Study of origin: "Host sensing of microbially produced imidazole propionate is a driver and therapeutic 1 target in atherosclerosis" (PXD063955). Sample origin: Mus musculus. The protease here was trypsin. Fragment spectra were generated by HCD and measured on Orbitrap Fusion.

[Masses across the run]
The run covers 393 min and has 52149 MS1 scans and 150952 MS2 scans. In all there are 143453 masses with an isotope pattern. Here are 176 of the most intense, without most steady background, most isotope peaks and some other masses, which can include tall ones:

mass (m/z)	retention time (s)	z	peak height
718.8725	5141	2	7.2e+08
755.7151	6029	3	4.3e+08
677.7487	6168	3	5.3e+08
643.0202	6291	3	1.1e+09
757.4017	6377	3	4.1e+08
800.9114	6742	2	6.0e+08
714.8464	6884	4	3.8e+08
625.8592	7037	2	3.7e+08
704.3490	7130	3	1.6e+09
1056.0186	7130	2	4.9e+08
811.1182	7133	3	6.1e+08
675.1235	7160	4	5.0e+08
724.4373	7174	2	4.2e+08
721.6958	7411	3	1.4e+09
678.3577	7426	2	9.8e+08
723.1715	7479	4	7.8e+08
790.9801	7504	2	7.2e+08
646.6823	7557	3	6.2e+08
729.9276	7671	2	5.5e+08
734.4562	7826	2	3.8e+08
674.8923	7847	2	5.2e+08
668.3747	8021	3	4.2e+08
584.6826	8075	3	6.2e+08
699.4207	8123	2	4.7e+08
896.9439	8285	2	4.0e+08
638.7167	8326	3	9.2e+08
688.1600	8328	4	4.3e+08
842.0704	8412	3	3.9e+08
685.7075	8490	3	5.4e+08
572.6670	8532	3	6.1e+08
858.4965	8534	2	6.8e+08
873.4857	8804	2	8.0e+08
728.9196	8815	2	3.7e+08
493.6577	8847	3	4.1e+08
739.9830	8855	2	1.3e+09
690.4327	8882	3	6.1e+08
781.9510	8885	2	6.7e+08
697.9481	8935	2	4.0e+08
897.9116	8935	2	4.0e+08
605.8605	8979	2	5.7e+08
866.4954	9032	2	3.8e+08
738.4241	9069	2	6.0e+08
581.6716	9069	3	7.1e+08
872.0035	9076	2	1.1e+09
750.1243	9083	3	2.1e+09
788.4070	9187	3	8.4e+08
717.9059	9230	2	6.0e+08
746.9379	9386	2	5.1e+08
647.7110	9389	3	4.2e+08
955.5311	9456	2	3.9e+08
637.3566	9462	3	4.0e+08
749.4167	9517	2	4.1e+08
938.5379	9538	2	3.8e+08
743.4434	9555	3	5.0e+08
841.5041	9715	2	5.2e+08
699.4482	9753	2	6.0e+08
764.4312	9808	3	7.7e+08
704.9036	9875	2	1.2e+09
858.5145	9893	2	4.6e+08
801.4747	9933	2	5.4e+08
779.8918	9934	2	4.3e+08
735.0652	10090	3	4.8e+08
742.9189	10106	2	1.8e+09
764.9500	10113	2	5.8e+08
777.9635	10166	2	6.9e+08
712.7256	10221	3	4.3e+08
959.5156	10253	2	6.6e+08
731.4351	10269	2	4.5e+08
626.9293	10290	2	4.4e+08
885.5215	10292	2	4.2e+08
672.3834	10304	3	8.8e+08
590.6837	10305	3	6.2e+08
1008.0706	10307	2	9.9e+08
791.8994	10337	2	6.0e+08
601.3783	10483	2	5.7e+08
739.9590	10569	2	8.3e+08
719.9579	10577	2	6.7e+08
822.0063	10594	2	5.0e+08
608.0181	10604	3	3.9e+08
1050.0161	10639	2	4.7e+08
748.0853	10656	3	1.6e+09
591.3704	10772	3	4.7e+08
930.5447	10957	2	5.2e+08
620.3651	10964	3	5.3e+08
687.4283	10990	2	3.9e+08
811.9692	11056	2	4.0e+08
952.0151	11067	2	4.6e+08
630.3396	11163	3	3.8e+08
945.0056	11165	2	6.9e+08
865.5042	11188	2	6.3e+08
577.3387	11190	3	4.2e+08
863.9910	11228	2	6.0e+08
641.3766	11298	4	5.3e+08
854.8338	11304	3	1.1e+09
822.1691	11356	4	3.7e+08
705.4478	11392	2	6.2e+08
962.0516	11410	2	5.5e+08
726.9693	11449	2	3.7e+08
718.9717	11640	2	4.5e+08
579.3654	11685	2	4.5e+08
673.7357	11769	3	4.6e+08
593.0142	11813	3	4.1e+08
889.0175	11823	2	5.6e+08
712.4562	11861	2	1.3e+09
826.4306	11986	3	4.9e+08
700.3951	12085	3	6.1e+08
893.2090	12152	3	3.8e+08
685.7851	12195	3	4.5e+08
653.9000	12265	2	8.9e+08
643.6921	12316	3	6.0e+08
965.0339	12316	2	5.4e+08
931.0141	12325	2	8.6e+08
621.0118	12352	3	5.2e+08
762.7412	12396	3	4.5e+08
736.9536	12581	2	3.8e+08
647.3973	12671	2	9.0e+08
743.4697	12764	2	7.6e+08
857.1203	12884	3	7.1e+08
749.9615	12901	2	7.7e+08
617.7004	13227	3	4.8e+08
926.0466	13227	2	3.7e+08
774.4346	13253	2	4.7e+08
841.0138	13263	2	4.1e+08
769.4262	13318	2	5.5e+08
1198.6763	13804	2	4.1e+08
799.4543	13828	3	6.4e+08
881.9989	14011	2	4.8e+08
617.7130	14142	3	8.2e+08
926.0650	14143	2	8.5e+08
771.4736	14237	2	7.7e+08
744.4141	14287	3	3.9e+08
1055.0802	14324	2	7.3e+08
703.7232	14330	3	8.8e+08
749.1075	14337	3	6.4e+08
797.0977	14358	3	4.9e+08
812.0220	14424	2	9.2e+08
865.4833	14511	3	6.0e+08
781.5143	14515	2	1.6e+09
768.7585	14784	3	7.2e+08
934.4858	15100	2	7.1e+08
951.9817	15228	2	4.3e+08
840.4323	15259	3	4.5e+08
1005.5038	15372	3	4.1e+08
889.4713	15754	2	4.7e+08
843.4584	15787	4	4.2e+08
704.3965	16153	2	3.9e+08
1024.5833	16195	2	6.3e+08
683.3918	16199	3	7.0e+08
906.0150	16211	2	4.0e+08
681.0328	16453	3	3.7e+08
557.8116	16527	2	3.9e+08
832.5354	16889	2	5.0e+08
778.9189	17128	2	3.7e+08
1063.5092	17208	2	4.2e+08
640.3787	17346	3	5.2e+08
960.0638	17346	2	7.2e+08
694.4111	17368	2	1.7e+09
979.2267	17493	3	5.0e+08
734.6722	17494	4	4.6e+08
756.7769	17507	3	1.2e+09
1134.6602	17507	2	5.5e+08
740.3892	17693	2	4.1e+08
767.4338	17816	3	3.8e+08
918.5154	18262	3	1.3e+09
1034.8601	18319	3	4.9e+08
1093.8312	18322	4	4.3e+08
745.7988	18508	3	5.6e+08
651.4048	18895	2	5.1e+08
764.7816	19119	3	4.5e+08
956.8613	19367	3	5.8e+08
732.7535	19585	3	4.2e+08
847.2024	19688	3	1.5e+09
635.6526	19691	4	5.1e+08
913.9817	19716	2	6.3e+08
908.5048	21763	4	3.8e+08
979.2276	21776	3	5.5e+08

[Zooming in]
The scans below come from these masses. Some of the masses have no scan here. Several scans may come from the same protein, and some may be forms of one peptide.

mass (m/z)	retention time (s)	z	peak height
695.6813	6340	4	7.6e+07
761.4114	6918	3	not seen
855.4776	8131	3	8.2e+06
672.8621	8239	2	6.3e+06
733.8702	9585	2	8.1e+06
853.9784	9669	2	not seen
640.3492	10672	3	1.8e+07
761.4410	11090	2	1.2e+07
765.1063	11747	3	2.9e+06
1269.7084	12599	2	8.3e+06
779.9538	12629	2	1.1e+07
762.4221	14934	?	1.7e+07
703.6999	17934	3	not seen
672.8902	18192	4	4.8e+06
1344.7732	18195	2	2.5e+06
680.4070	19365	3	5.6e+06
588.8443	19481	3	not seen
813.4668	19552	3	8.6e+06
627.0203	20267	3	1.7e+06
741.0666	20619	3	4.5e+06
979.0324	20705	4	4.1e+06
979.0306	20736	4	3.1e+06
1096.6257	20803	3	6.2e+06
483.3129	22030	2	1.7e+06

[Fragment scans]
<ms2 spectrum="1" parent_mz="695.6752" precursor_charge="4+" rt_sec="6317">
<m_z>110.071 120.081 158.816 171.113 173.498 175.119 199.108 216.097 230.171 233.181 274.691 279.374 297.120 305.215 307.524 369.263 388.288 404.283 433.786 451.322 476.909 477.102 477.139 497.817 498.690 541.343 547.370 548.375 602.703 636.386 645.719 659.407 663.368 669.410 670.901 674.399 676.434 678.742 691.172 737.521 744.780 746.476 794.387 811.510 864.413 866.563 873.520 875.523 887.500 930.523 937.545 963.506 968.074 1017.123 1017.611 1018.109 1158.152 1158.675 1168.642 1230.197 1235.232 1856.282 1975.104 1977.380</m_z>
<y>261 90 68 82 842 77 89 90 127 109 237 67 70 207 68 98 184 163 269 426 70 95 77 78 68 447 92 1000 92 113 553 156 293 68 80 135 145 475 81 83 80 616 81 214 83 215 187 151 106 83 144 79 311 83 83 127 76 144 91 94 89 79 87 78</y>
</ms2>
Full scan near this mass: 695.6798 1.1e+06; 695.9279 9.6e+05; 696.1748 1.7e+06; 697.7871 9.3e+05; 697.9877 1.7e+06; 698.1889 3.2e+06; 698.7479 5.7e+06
Interpretation: (+304.21)-K(+304.21)Q(+0.98)PPK(+304.21)EPSEVPTPK(+304.21)
Reliability: 0.99
From: a variant or close relative of High mobility group protein HMG-I/HMG-Y (Hmga1, P17095)
Peak assignments:
171.113 int PT-CO
199.108 int PT
274.691 y2²⁺
305.215 cleaved tag
369.263 b1²⁺
433.786 b2²⁺
451.322 y1
541.343 b6³⁺
548.375 y2
602.703 b8³⁺
645.719 b9³⁺
659.407 int PK(+304.21)E
678.742 b10³⁺
691.172 precursor-H2O⁴⁺
737.521 b1
744.780 b12³⁺
746.476 y4
811.510 b6²⁺
866.563 b2
968.074 b9²⁺
1017.611 b10²⁺
1018.109 b10²⁺+i
1158.675 y8

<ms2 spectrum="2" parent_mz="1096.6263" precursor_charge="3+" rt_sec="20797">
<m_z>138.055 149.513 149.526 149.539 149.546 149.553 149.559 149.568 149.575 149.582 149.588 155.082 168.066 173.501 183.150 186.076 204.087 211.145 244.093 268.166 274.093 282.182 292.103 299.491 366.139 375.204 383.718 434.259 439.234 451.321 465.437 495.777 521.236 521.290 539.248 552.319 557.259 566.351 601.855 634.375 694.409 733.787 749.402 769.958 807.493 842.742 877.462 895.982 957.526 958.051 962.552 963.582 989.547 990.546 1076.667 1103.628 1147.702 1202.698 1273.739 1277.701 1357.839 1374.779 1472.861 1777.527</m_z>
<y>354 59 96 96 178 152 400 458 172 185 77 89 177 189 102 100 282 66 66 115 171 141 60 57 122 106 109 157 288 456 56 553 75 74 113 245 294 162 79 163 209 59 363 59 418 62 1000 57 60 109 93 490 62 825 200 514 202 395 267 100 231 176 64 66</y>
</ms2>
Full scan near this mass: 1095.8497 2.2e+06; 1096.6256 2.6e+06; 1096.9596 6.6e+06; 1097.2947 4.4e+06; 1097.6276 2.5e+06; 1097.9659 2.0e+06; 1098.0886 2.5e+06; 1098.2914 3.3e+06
Interpretation: (+304.21)-ESLDQIIVATPGLSSDPIALGVLQDK(+304.21)
Reliability: 0.99
From: Ubiquitin-like protein 7 (Ubl7, Q91W67)
Peak assignments:
155.082 int PG
183.150 int PI-CO
211.145 int PI
244.093 int DQ
268.166 int PGL
282.182 int PIA
434.259 b1
451.321 y1
521.290 b2
557.259 int PGLSSD
566.351 y2
634.375 b3
694.409 y3
749.402 b4
807.493 y4
877.462 b5
962.552 a6
963.582 y6
990.546 b6
1076.667 y7
1103.628 b7
1147.702 y8
1202.698 b8
1273.739 b9
1357.839 y10
1374.779 b10
1472.861 y11

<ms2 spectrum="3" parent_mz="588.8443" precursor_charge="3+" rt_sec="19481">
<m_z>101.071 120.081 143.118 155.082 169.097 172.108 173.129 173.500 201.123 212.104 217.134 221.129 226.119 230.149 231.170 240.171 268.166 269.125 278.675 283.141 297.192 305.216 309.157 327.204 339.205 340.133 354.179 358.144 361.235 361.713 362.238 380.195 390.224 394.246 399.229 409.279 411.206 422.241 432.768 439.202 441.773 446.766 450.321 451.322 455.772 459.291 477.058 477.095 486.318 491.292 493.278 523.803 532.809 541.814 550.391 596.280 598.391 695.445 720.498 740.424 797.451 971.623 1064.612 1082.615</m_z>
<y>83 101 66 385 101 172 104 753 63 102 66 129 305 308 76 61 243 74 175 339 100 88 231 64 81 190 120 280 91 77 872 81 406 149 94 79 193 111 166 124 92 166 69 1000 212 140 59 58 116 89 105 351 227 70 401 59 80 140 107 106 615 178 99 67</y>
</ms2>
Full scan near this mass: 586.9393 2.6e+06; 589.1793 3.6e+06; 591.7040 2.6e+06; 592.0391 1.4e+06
Interpretation: not identified

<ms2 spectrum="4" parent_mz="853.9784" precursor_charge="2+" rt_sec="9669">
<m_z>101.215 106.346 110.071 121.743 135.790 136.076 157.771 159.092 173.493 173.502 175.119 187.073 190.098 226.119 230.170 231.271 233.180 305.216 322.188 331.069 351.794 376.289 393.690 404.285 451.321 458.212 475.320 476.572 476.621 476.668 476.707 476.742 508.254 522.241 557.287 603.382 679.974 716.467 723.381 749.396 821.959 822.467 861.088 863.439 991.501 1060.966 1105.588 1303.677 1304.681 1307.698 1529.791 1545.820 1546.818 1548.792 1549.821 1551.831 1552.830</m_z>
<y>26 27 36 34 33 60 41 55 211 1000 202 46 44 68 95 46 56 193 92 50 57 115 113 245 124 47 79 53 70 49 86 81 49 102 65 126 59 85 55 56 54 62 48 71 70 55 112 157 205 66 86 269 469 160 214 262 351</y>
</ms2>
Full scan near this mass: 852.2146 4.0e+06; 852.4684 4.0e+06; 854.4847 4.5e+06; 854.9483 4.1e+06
Interpretation: (+304.21)-VAQIQNAGLGEFR
Reliability: 0.99
From: Pre-mRNA-splicing factor ISY1 homolog (Isy1, Q69ZQ2)
Peak assignments:
175.119 y1
305.216 cleaved tag
322.188 y2
376.289 a1
404.285 b1
475.320 b2
508.254 y4
603.382 b3
716.467 b4
749.396 y7
863.439 y8
991.501 y9
1303.677 y12
1304.681 y12+i

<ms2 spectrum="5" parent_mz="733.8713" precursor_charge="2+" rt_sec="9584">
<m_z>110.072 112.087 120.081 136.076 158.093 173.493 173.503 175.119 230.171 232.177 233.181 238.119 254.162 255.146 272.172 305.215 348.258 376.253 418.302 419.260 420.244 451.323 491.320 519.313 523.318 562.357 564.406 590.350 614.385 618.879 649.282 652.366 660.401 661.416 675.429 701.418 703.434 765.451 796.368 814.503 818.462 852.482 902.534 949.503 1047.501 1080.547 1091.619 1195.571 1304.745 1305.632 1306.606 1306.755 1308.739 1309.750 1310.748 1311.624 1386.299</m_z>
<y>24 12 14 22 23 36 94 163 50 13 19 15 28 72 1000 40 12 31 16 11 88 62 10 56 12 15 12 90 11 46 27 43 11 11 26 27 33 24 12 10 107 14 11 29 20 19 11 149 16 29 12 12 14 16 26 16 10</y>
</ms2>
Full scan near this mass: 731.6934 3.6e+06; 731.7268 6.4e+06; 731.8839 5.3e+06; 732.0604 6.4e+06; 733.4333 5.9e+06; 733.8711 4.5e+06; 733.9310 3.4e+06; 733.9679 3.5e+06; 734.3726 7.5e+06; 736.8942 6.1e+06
Interpretation: (+304.21)-DVAIDMMDPR
Reliability: 0.99
From: Syntaxin-5 (Stx5, Q8K1E0)
Peak assignments:
112.087 immonium R-NH3
158.093 y1-NH3
175.119 y1
254.162 y2-H2O
255.146 y2-NH3
272.172 y2
305.215 cleaved tag
420.244 b1
491.320 a2
519.313 b2
562.357 a3
590.350 b3
649.282 y5
703.434 b4
818.462 b5
949.503 b6
1047.501 y9
1080.547 b7
1195.571 b8

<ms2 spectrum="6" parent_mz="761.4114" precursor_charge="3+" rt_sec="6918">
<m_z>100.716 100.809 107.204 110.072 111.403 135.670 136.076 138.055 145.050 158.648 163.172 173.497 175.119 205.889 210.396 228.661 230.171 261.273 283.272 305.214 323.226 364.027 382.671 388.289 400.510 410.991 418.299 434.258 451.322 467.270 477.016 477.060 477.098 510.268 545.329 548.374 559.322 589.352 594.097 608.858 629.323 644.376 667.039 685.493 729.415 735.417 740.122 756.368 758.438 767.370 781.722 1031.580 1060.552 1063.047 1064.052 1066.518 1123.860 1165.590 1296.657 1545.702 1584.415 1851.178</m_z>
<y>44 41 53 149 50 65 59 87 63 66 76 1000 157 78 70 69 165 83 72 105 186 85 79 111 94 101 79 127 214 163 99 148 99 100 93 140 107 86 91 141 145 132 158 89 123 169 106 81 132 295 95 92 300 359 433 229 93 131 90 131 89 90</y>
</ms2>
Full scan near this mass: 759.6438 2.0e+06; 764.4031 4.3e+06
Interpretation: (+304.21)-K(+304.21)GC(+57.02)YVALDQEAYTR
Reliability: 0.99
From: Long-chain fatty acid transport protein 4 (Slc27a4, Q91VE0)
Peak assignments:
136.076 immonium Y
175.119 y1
305.214 cleaved tag
510.268 y4
559.322 b4²⁺
608.858 b5²⁺
644.376 b6²⁺
758.438 b8²⁺
767.370 y6
1066.518 y9
1165.590 y10
1545.702 y13

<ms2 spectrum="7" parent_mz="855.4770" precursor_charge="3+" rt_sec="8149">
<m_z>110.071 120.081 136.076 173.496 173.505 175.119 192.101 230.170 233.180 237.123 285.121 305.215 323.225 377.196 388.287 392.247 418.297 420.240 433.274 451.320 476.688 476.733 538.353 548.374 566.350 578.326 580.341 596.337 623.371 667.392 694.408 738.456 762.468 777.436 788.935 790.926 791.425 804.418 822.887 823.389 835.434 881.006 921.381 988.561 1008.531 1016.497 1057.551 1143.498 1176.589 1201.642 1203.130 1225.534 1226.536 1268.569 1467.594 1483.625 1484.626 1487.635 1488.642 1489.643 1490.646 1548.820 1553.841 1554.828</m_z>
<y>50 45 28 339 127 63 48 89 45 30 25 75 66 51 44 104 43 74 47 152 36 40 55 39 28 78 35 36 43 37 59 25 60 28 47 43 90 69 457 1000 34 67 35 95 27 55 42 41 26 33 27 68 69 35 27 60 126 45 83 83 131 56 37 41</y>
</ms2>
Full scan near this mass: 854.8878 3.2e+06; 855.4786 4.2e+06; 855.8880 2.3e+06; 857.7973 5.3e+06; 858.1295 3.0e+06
Interpretation: (+304.21)-SWPEPDQK(+304.21)PEPVDK(+304.21)
Reliability: 0.99
From: Ubiquitin-like protein 7 (Ubl7, Q91W67)
Peak assignments:
305.215 cleaved tag
392.247 b1
451.320 y1
566.350 y2
578.326 b2
762.468 y4
788.935 b8²⁺
804.418 b4
881.006 y10²⁺
988.561 y6
1016.497 b6
1057.551 b13²⁺

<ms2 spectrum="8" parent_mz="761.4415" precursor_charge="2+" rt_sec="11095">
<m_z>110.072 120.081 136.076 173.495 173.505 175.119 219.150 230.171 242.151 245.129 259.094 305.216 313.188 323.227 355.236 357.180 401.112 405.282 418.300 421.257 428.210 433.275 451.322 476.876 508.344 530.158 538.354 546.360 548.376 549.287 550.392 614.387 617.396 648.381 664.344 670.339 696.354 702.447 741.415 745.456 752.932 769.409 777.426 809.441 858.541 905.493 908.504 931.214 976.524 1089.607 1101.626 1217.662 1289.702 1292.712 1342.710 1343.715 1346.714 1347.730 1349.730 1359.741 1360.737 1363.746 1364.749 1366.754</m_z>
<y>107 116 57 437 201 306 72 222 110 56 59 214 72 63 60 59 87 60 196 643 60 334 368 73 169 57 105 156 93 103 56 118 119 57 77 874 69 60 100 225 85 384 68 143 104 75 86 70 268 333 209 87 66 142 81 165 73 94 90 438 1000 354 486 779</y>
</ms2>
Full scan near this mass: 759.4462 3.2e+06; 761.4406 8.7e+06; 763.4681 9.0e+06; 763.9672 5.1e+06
Interpretation: (+304.21)-QIAQLQDFVR
Reliability: 0.99
From: Syntaxin-5 (Stx5, Q8K1E0)
Peak assignments:
120.081 immonium F
175.119 y1
305.216 cleaved tag
313.188 int IAQ
357.180 int LQD
405.282 a1
421.257 y3
433.275 b1
546.360 b2
617.396 b3
664.344 y5
745.456 b4
752.932 precursor-NH3²⁺
777.426 y6
858.541 b5
905.493 y7
976.524 y8
1089.607 y9
1101.626 b7

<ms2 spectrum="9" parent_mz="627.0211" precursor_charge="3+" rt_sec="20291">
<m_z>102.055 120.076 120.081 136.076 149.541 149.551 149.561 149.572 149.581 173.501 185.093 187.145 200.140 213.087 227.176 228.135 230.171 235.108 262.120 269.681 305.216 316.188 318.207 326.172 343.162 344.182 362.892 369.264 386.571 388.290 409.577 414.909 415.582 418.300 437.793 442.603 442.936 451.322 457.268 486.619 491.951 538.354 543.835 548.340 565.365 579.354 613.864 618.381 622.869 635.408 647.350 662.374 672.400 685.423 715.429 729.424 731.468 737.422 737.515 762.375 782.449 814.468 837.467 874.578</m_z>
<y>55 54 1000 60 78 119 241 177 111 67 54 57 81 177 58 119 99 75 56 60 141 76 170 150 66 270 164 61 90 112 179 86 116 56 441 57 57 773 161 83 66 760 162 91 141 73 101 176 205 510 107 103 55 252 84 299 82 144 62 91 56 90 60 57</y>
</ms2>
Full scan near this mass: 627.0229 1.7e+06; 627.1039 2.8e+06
Interpretation: (+42.01)-STILLNLDFGQPSK(+304.21)
Reliability: 0.90
From: Interferon-stimulated 20 kDa exonuclease-like 2 (Isg20l2, Q3U1G5)
Peak assignments:
102.055 a1
120.081 immonium F
185.093 int PS
200.140 int LN-CO
213.087 b2-H2O
227.176 int IL
228.135 int LN
269.681 y2²⁺
305.216 cleaved tag
316.188 a3
318.207 y3²⁺
326.172 b3-H2O
343.162 int NLD
344.182 b3
451.322 y1
457.268 b4
538.354 y2
618.381 y3-NH3
635.408 y3

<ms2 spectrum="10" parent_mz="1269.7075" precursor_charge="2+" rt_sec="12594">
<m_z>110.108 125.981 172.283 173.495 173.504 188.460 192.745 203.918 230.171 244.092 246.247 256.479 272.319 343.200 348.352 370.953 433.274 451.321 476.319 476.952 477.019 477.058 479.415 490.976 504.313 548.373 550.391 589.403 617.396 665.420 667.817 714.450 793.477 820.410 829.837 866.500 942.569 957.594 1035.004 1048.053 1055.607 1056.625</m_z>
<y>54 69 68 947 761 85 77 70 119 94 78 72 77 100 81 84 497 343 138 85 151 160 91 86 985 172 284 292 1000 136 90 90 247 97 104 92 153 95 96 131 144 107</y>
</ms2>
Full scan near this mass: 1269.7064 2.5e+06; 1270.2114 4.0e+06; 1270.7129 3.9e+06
Interpretation: (+304.21)-QAIPLDQNEGIYVQDVK(+304.21)
Reliability: 0.99
From: Major vault protein (Mvp, Q9EQK5)
Peak assignments:
244.092 int DQ
433.274 b1
451.321 y1
476.319 a2
504.313 b2
550.391 y2
589.403 a3
617.396 b3
665.420 y3
714.450 b4
793.477 y4
942.569 b6
1055.607 y6

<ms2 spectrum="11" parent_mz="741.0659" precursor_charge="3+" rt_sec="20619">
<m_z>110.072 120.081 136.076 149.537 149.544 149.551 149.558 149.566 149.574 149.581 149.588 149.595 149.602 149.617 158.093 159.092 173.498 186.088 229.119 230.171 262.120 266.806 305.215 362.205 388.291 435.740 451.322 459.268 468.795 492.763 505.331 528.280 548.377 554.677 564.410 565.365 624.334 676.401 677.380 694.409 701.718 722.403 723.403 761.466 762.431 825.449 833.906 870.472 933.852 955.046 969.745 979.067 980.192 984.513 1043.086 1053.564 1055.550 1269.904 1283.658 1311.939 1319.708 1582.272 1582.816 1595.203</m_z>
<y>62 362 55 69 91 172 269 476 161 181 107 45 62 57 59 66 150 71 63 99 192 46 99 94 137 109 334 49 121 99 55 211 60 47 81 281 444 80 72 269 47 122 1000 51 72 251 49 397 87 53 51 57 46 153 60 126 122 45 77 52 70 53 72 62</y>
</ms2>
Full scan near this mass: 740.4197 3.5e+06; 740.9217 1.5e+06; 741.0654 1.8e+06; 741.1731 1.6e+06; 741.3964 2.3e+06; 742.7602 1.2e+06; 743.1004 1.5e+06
Interpretation: (+304.21)-GFDVFNALDLMENK(+304.21)
Reliability: 0.99
From: Glycylpeptide N-tetradecanoyltransferase 1 (Nmt1, O70310) (or a close relative)
Peak assignments:
120.081 immonium F
158.093 int NA-CO
186.088 int NA
229.119 int LD
262.120 int FN
305.215 cleaved tag
451.322 y1
565.365 y2
624.334 b3
676.401 y3-H2O
677.380 y3-NH3
694.409 y3
723.403 b4
825.449 y4
870.472 b5
984.513 b6
1053.564 y6
1055.550 b7
1283.658 b9

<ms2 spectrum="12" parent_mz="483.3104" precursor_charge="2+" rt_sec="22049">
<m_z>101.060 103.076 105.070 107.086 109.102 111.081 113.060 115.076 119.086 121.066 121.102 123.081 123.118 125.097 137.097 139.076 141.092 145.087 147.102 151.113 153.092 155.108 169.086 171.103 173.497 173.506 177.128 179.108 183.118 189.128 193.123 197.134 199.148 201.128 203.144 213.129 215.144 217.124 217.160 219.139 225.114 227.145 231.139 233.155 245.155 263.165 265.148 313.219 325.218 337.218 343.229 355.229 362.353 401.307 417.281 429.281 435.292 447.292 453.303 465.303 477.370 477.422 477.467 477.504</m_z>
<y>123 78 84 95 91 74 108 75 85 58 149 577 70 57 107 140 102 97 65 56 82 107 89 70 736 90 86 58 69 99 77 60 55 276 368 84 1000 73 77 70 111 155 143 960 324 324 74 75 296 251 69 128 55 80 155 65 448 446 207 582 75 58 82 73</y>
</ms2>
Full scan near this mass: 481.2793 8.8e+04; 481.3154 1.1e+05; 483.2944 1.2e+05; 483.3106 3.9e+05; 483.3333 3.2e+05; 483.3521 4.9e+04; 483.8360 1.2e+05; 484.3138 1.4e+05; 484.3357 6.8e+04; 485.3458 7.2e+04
Interpretation: not identified

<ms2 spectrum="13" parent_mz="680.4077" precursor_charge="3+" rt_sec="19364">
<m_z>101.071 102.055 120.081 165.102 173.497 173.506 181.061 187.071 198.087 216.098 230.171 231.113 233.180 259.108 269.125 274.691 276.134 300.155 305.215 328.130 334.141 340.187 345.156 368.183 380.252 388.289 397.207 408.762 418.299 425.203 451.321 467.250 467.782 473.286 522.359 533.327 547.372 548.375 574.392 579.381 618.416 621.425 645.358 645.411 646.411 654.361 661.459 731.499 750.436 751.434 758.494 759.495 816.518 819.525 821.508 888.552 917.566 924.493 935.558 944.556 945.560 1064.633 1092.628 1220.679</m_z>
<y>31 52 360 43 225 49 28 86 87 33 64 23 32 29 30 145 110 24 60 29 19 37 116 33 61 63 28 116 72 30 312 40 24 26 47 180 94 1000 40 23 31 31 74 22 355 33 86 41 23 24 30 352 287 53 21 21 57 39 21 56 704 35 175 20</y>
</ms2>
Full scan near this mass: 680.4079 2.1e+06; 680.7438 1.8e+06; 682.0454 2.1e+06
Interpretation: (+304.21)-IDLLGEFQSALPK(+304.21)
Reliability: 0.99
From: Interferon-stimulated 20 kDa exonuclease-like 2 (Isg20l2, Q3U1G5)
Peak assignments:
101.071 immonium Q
102.055 immonium E
120.081 immonium F
187.071 int GE
198.087 int QS-H2O
216.098 int QS
274.691 y2²⁺
276.134 int FQ
300.155 int LGE
305.215 cleaved tag
334.141 int GEF
418.299 b1
451.321 y1
533.327 b2
548.375 y2
618.416 a3
646.411 b3
661.459 y3
731.499 a4
759.495 b4
816.518 b5
819.525 y5
917.566 a6
945.560 b6
1064.633 a7
1092.628 b7
1220.679 b8

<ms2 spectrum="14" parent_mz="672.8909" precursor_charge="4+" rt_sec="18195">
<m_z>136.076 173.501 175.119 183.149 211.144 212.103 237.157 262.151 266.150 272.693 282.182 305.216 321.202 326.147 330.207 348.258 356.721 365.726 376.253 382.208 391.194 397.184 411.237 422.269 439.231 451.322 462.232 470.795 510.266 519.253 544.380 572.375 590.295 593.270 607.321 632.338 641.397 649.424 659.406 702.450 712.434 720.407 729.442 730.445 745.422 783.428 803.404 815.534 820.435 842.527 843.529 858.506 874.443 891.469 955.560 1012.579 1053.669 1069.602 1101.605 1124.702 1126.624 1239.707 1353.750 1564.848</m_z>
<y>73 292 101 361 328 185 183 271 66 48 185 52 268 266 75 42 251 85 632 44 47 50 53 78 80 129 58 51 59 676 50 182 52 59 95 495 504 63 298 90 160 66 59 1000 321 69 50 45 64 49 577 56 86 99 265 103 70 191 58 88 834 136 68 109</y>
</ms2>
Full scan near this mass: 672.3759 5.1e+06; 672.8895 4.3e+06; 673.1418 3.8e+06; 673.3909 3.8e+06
Interpretation: (+304.21)-APVSALPLAPNNLGGGPIILGAESR
Reliability: 0.99
From: Syntaxin-5 (Stx5, Q8K1E0)
Peak assignments:
175.119 y1
183.149 int LP-CO
211.144 int LP
212.103 int PN
262.151 y2
282.182 int ALP
305.216 cleaved tag
326.147 int PNN
348.258 a1
376.253 b1
391.194 y3
397.184 int APNN
439.231 int PNNL
462.232 y4
519.253 y5
544.380 a3
572.375 b3
607.321 int PLAPNN
632.338 y6
641.397 b4-H2O
659.406 b4
702.450 a5
712.434 b5-H2O
730.445 b5
745.422 y7
815.534 a6
843.529 b6
858.506 y8
955.560 y9
1012.579 y10
1053.669 b8
1069.602 y11
1124.702 b9
1126.624 y12
1239.707 y13
1353.750 y14
1564.848 y16

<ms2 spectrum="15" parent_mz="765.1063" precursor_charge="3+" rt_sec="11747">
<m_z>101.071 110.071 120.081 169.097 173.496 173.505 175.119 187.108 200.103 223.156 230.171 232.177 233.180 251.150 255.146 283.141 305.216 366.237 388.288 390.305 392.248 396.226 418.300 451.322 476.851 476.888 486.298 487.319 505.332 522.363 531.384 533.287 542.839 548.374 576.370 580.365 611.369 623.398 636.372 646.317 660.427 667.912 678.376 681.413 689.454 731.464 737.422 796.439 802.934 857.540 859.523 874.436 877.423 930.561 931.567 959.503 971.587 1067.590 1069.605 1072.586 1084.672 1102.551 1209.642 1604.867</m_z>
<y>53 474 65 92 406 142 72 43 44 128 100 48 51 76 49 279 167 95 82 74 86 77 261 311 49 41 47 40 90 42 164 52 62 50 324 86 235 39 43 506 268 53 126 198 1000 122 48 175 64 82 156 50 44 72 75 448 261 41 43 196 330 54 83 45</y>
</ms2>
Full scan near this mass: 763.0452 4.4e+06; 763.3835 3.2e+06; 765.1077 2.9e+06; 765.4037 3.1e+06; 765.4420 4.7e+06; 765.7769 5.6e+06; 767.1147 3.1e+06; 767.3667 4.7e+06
Interpretation: (+304.21)-ISAIPANIHIYDTEK(+304.21)
Reliability: 0.99
From: Glycylpeptide N-tetradecanoyltransferase 1 (Nmt1, O70310)
Peak assignments:
110.071 immonium H
169.097 int PA
223.156 int IH-CO
251.150 int IH
283.141 int PAN
305.216 cleaved tag
390.305 a1
396.226 int IPAN
418.300 b1
451.322 y1
487.319 b2-H2O
505.332 b2
533.287 int PANIH
548.374 a3
576.370 b3
580.365 y2
611.369 b9²⁺
667.912 b10²⁺
681.413 y3
689.454 b4
796.439 y4
802.934 y11²⁺
857.540 b6
959.503 y5
971.587 b7
1072.586 y6
1084.672 b8
1209.642 y7
1604.867 y11

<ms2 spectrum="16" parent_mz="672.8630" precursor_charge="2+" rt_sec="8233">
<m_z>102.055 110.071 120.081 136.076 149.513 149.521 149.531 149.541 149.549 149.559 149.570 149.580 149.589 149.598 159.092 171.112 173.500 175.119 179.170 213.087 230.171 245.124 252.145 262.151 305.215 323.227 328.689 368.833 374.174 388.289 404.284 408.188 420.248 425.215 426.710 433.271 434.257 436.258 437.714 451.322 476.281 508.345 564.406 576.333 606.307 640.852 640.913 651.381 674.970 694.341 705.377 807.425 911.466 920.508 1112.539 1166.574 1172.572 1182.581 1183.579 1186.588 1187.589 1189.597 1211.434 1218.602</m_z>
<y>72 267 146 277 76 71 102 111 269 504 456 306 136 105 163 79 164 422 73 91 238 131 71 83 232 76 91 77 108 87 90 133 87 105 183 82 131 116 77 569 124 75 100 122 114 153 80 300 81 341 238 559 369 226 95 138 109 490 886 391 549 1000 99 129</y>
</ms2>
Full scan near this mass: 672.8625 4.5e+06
Interpretation: (+304.21)-EMELIYSR
Reliability: 0.99
From: Major vault protein (Mvp, Q9EQK5)
Peak assignments:
102.055 immonium E
136.076 immonium Y
175.119 y1
245.124 y2-NH3
262.151 y2
305.215 cleaved tag
374.174 int MEL
408.188 y3-NH3
425.215 y3
434.257 b1
651.381 y5
694.341 b3
807.425 b4
911.466 y7
920.508 b5

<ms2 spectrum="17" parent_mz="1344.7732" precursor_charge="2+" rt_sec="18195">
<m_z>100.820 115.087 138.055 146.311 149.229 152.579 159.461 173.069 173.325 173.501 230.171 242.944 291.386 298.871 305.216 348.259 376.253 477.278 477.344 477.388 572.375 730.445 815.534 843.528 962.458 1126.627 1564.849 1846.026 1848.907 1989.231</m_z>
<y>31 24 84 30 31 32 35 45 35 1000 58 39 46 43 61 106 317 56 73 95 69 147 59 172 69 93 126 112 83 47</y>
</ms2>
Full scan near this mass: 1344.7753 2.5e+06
The same neutral mass as scan 14, at another charge and at about the same time. The peaks in common include that scan's b1, b3, b5, b6, y12 and y16.
Interpretation: (+304.21)-APVSALPLAPNNLGGGPIILGAESR
Reliability: 0.90
From: Syntaxin-5 (Stx5, Q8K1E0)
Peak assignments:
305.216 cleaved tag
348.259 a1
376.253 b1
572.375 b3
730.445 b5
815.534 a6
843.528 b6
1126.627 y12
1564.849 y16
1846.026 y19

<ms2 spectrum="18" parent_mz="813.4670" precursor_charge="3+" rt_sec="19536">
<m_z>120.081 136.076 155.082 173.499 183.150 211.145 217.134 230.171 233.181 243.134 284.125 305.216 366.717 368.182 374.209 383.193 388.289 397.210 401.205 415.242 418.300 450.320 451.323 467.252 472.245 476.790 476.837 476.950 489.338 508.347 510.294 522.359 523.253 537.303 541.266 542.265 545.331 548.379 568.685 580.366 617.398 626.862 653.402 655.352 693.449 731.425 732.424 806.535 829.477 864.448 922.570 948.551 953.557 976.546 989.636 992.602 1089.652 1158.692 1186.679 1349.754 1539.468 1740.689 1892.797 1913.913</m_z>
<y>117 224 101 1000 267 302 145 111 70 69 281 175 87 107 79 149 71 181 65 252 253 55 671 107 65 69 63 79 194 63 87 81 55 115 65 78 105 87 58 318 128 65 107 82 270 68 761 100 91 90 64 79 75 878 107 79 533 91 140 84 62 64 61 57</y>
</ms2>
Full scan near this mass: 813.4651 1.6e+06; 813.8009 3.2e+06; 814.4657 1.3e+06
Interpretation: (+304.21)-LAQDPFPLYPGELLEK(+304.21)
Reliability: 0.99
From: Major vault protein (Mvp, Q9EQK5)
Peak assignments:
120.081 immonium F
136.076 immonium Y
155.082 int PG
183.150 int PL-CO
211.145 int PL
243.134 int EL
284.125 int PGE
305.216 cleaved tag
374.209 int PLY
397.210 int PGEL
418.300 b1
451.323 y1
489.338 b2
510.294 int PGELL
545.331 y7²⁺
580.366 y2
617.398 b3
626.862 y8²⁺
693.449 y3
732.424 b4
806.535 y4
829.477 b5
948.551 a6
976.546 b6
992.602 y6
1089.652 y7
1158.692 a8
1186.679 b8
1349.754 b9

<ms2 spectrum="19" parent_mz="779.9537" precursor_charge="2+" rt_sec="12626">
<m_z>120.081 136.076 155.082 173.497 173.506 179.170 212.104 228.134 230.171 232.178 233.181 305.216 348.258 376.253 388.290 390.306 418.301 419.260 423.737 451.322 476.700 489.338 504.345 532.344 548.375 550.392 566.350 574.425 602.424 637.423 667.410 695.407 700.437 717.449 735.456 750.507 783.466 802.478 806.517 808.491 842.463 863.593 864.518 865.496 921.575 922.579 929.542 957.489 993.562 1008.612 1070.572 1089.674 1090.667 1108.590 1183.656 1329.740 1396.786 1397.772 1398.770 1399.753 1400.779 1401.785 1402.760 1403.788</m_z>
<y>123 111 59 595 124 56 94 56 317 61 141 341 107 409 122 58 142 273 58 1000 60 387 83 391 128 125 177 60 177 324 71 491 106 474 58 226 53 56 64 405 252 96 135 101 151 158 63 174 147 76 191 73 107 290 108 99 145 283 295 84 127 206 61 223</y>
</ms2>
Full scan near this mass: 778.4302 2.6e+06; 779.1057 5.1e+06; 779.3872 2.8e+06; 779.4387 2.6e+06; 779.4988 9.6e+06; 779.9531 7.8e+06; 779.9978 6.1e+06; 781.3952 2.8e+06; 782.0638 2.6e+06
Interpretation: (+304.21)-ALLDFEDK(+304.21)
Reliability: 0.99
From: Major vault protein (Mvp, Q9EQK5)
Peak assignments:
120.081 immonium F
305.216 cleaved tag
348.258 a1
376.253 b1
451.322 y1
489.338 b2
566.350 y2
574.425 a3
602.424 b3
717.449 b4
842.463 y4
864.518 b5
957.489 y5
993.562 b6
1070.572 y6
1108.590 b7
1183.656 y7
Further peaks fit a co-eluting peptide: (+304.21)-NLYIISVK(+304.21), 2+, precursor 779.50. Ions: b2 532.344, y2 550.392, y3 637.423, b3 695.407, y4 750.507, b4 808.491, y5 863.593, b5 921.575, b6 1008.612

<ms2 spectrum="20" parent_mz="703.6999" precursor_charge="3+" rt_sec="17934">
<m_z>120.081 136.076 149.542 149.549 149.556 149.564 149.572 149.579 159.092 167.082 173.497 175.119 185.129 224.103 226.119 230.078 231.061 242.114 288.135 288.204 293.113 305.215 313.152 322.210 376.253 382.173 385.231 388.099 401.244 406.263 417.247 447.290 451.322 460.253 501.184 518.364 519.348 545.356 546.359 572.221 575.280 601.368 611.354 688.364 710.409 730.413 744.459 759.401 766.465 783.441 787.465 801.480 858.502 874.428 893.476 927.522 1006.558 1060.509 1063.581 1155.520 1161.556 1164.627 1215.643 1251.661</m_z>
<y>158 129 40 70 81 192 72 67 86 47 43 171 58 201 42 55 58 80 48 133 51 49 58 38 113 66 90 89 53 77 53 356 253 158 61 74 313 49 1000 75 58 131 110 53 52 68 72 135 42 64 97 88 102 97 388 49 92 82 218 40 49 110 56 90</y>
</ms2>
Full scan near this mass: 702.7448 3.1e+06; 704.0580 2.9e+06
Interpretation: (+304.21)-TLPQGFTWDALDLGDR
Reliability: 0.99
From: Glycylpeptide N-tetradecanoyltransferase 1 (Nmt1, O70310)
Peak assignments:
120.081 immonium F
159.092 immonium W
175.119 y1
305.215 cleaved tag
406.263 b1
460.253 y4
519.348 b2
575.280 y5
688.364 y6
744.459 b4
759.401 y7
801.480 b5
874.428 y8
1060.509 y9
1161.556 y10

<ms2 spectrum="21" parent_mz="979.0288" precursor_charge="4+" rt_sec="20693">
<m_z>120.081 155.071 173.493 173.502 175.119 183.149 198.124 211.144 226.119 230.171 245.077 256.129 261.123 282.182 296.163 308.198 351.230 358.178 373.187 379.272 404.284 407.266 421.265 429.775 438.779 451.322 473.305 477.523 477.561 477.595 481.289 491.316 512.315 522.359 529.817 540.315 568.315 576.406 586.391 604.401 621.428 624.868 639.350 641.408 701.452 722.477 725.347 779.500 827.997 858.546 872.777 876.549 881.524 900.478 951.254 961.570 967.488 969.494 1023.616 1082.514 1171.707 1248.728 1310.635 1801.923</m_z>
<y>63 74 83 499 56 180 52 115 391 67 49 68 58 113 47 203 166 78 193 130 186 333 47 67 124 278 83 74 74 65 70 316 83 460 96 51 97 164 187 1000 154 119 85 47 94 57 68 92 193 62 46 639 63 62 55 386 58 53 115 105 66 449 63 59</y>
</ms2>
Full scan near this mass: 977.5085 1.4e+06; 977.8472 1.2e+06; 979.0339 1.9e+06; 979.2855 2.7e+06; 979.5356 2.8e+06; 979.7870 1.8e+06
Interpretation: (+304.21)-VSIPPYPIAGGVDDLDEDTPPIVPQFPGTVAK(+304.21)
Reliability: 0.90
From: Stromal interaction molecule 2 (Stim2, P83093)
Peak assignments:
120.081 immonium F
183.149 int IP-CO
198.124 int PQ-CO
211.144 int IP
226.119 int PQ
245.077 int DE
256.129 int PGT
261.123 int PY
282.182 int PIA
296.163 int TPP
308.198 int IPP
358.178 int PPY
373.187 int PQF
404.284 b1
407.266 int PPIV
429.775 y6-H2O²⁺
438.779 y6²⁺
451.322 y1
473.305 b2-H2O
491.316 b2
512.315 y7²⁺
522.359 y2
568.315 int PPYPI
576.406 a3
586.391 b3-H2O
604.401 b3
621.428 y3
624.868 y9²⁺
639.350 int PPYPIA
701.452 b4
722.477 y4
779.500 y5
827.997 y13²⁺
858.546 y6-H2O
876.549 y6
961.570 b6
1023.616 y7
1171.707 b8
1248.728 y9

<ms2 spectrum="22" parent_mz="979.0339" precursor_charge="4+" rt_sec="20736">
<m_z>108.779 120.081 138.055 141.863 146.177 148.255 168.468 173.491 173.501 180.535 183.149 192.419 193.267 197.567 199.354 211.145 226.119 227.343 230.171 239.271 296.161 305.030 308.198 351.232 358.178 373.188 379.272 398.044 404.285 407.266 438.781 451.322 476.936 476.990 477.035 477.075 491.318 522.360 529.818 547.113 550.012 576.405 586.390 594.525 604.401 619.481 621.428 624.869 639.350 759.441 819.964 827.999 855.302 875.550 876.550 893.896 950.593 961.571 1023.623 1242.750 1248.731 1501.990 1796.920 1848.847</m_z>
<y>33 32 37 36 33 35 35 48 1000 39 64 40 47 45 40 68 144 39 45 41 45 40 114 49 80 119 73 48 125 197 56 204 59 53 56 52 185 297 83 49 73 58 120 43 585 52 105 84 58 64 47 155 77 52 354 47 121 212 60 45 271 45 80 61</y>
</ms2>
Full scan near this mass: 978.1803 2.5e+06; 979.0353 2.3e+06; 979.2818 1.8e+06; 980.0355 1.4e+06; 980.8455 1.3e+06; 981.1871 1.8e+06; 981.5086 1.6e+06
The same precursor as scan 21. The peaks in common include scan 21's y2, y3, y6, y6²⁺, y7, y9, y9²⁺ and y13²⁺.
Interpretation: (+304.21)-VSIPPYPIAGGVDDLDEDTPPIVPQFPGTVAK(+304.21)
Reliability: 0.90
From: Stromal interaction molecule 2 (Stim2, P83093)
Peak assignments:
120.081 immonium F
183.149 int IP-CO
211.145 int IP
226.119 int PQ
296.161 int TPP
308.198 int IPP
358.178 int PPY
373.188 int PQF
404.285 b1
407.266 int PPIV
438.781 y6²⁺
451.322 y1
491.318 b2
522.360 y2
576.405 a3
586.390 b3-H2O
604.401 b3
621.428 y3
624.869 y9²⁺
639.350 int PPYPIA
827.999 y13²⁺
876.550 y6
961.571 b6
1023.623 y7
1242.750 b9
1248.731 y9

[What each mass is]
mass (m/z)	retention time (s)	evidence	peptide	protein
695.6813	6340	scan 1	(+304.21)-K(+304.21)Q(+0.98)PPK(+304.21)EPSEVPTPK(+304.21)	a variant or close relative of Hmga1
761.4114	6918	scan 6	(+304.21)-K(+304.21)GC(+57.02)YVALDQEAYTR	Slc27a4
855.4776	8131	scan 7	(+304.21)-SWPEPDQK(+304.21)PEPVDK(+304.21)	Ubl7
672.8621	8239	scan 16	(+304.21)-EMELIYSR	Mvp
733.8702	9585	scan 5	(+304.21)-DVAIDMMDPR	Stx5
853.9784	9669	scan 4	(+304.21)-VAQIQNAGLGEFR	Isy1
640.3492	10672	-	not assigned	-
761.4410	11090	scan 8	(+304.21)-QIAQLQDFVR	Stx5
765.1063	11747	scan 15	(+304.21)-ISAIPANIHIYDTEK(+304.21)	Nmt1
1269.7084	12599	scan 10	(+304.21)-QAIPLDQNEGIYVQDVK(+304.21)	Mvp
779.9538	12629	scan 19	(+304.21)-ALLDFEDK(+304.21)	Mvp
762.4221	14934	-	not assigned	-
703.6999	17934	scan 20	(+304.21)-TLPQGFTWDALDLGDR	Nmt1
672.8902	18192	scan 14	(+304.21)-APVSALPLAPNNLGGGPIILGAESR	Stx5
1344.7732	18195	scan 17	(+304.21)-APVSALPLAPNNLGGGPIILGAESR	Stx5
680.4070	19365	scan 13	(+304.21)-IDLLGEFQSALPK(+304.21)	Isg20l2
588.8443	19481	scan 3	not assigned	-
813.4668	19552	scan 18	(+304.21)-LAQDPFPLYPGELLEK(+304.21)	Mvp
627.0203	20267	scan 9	(+42.01)-STILLNLDFGQPSK(+304.21)	Isg20l2
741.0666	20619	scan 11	(+304.21)-GFDVFNALDLMENK(+304.21)	Nmt1 (or a close relative)
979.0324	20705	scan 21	(+304.21)-VSIPPYPIAGGVDDLDEDTPPIVPQFPGTVAK(+304.21)	Stim2
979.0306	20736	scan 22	(+304.21)-VSIPPYPIAGGVDDLDEDTPPIVPQFPGTVAK(+304.21)	Stim2
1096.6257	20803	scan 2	(+304.21)-ESLDQIIVATPGLSSDPIALGVLQDK(+304.21)	Ubl7
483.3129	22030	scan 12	not assigned	-

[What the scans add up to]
- Scans 2 and 7: 2 peptides of Ubiquitin-like protein 7 (Ubl7, Q91W67). These scans cover residues 93-106 and 138-163 of its 380 residues.
- Scans 5, 8, 14 and 17: 3 peptides of Syntaxin-5 (Stx5, Q8K1E0). These scans cover residues 149-158, 214-238 and 242-251 of its 355 residues.
- Scans 9 and 13: 2 peptides of Interferon-stimulated 20 kDa exonuclease-like 2 (Isg20l2, Q3U1G5). These scans cover residues 2-15 and 116-128 of its 368 residues.
- Scans 10, 16, 18 and 19: 4 peptides of Major vault protein (Mvp, Q9EQK5). These scans cover residues 92-107, 125-132, 378-394 and 767-774 of its 861 residues.
- Scans 11, 15 and 20: 3 peptides of Glycylpeptide N-tetradecanoyltransferase 1 (Nmt1, O70310). These scans cover residues 151-166, 226-240 and 446-459 of its 496 residues. 1 of the peptides could also come from a close relative.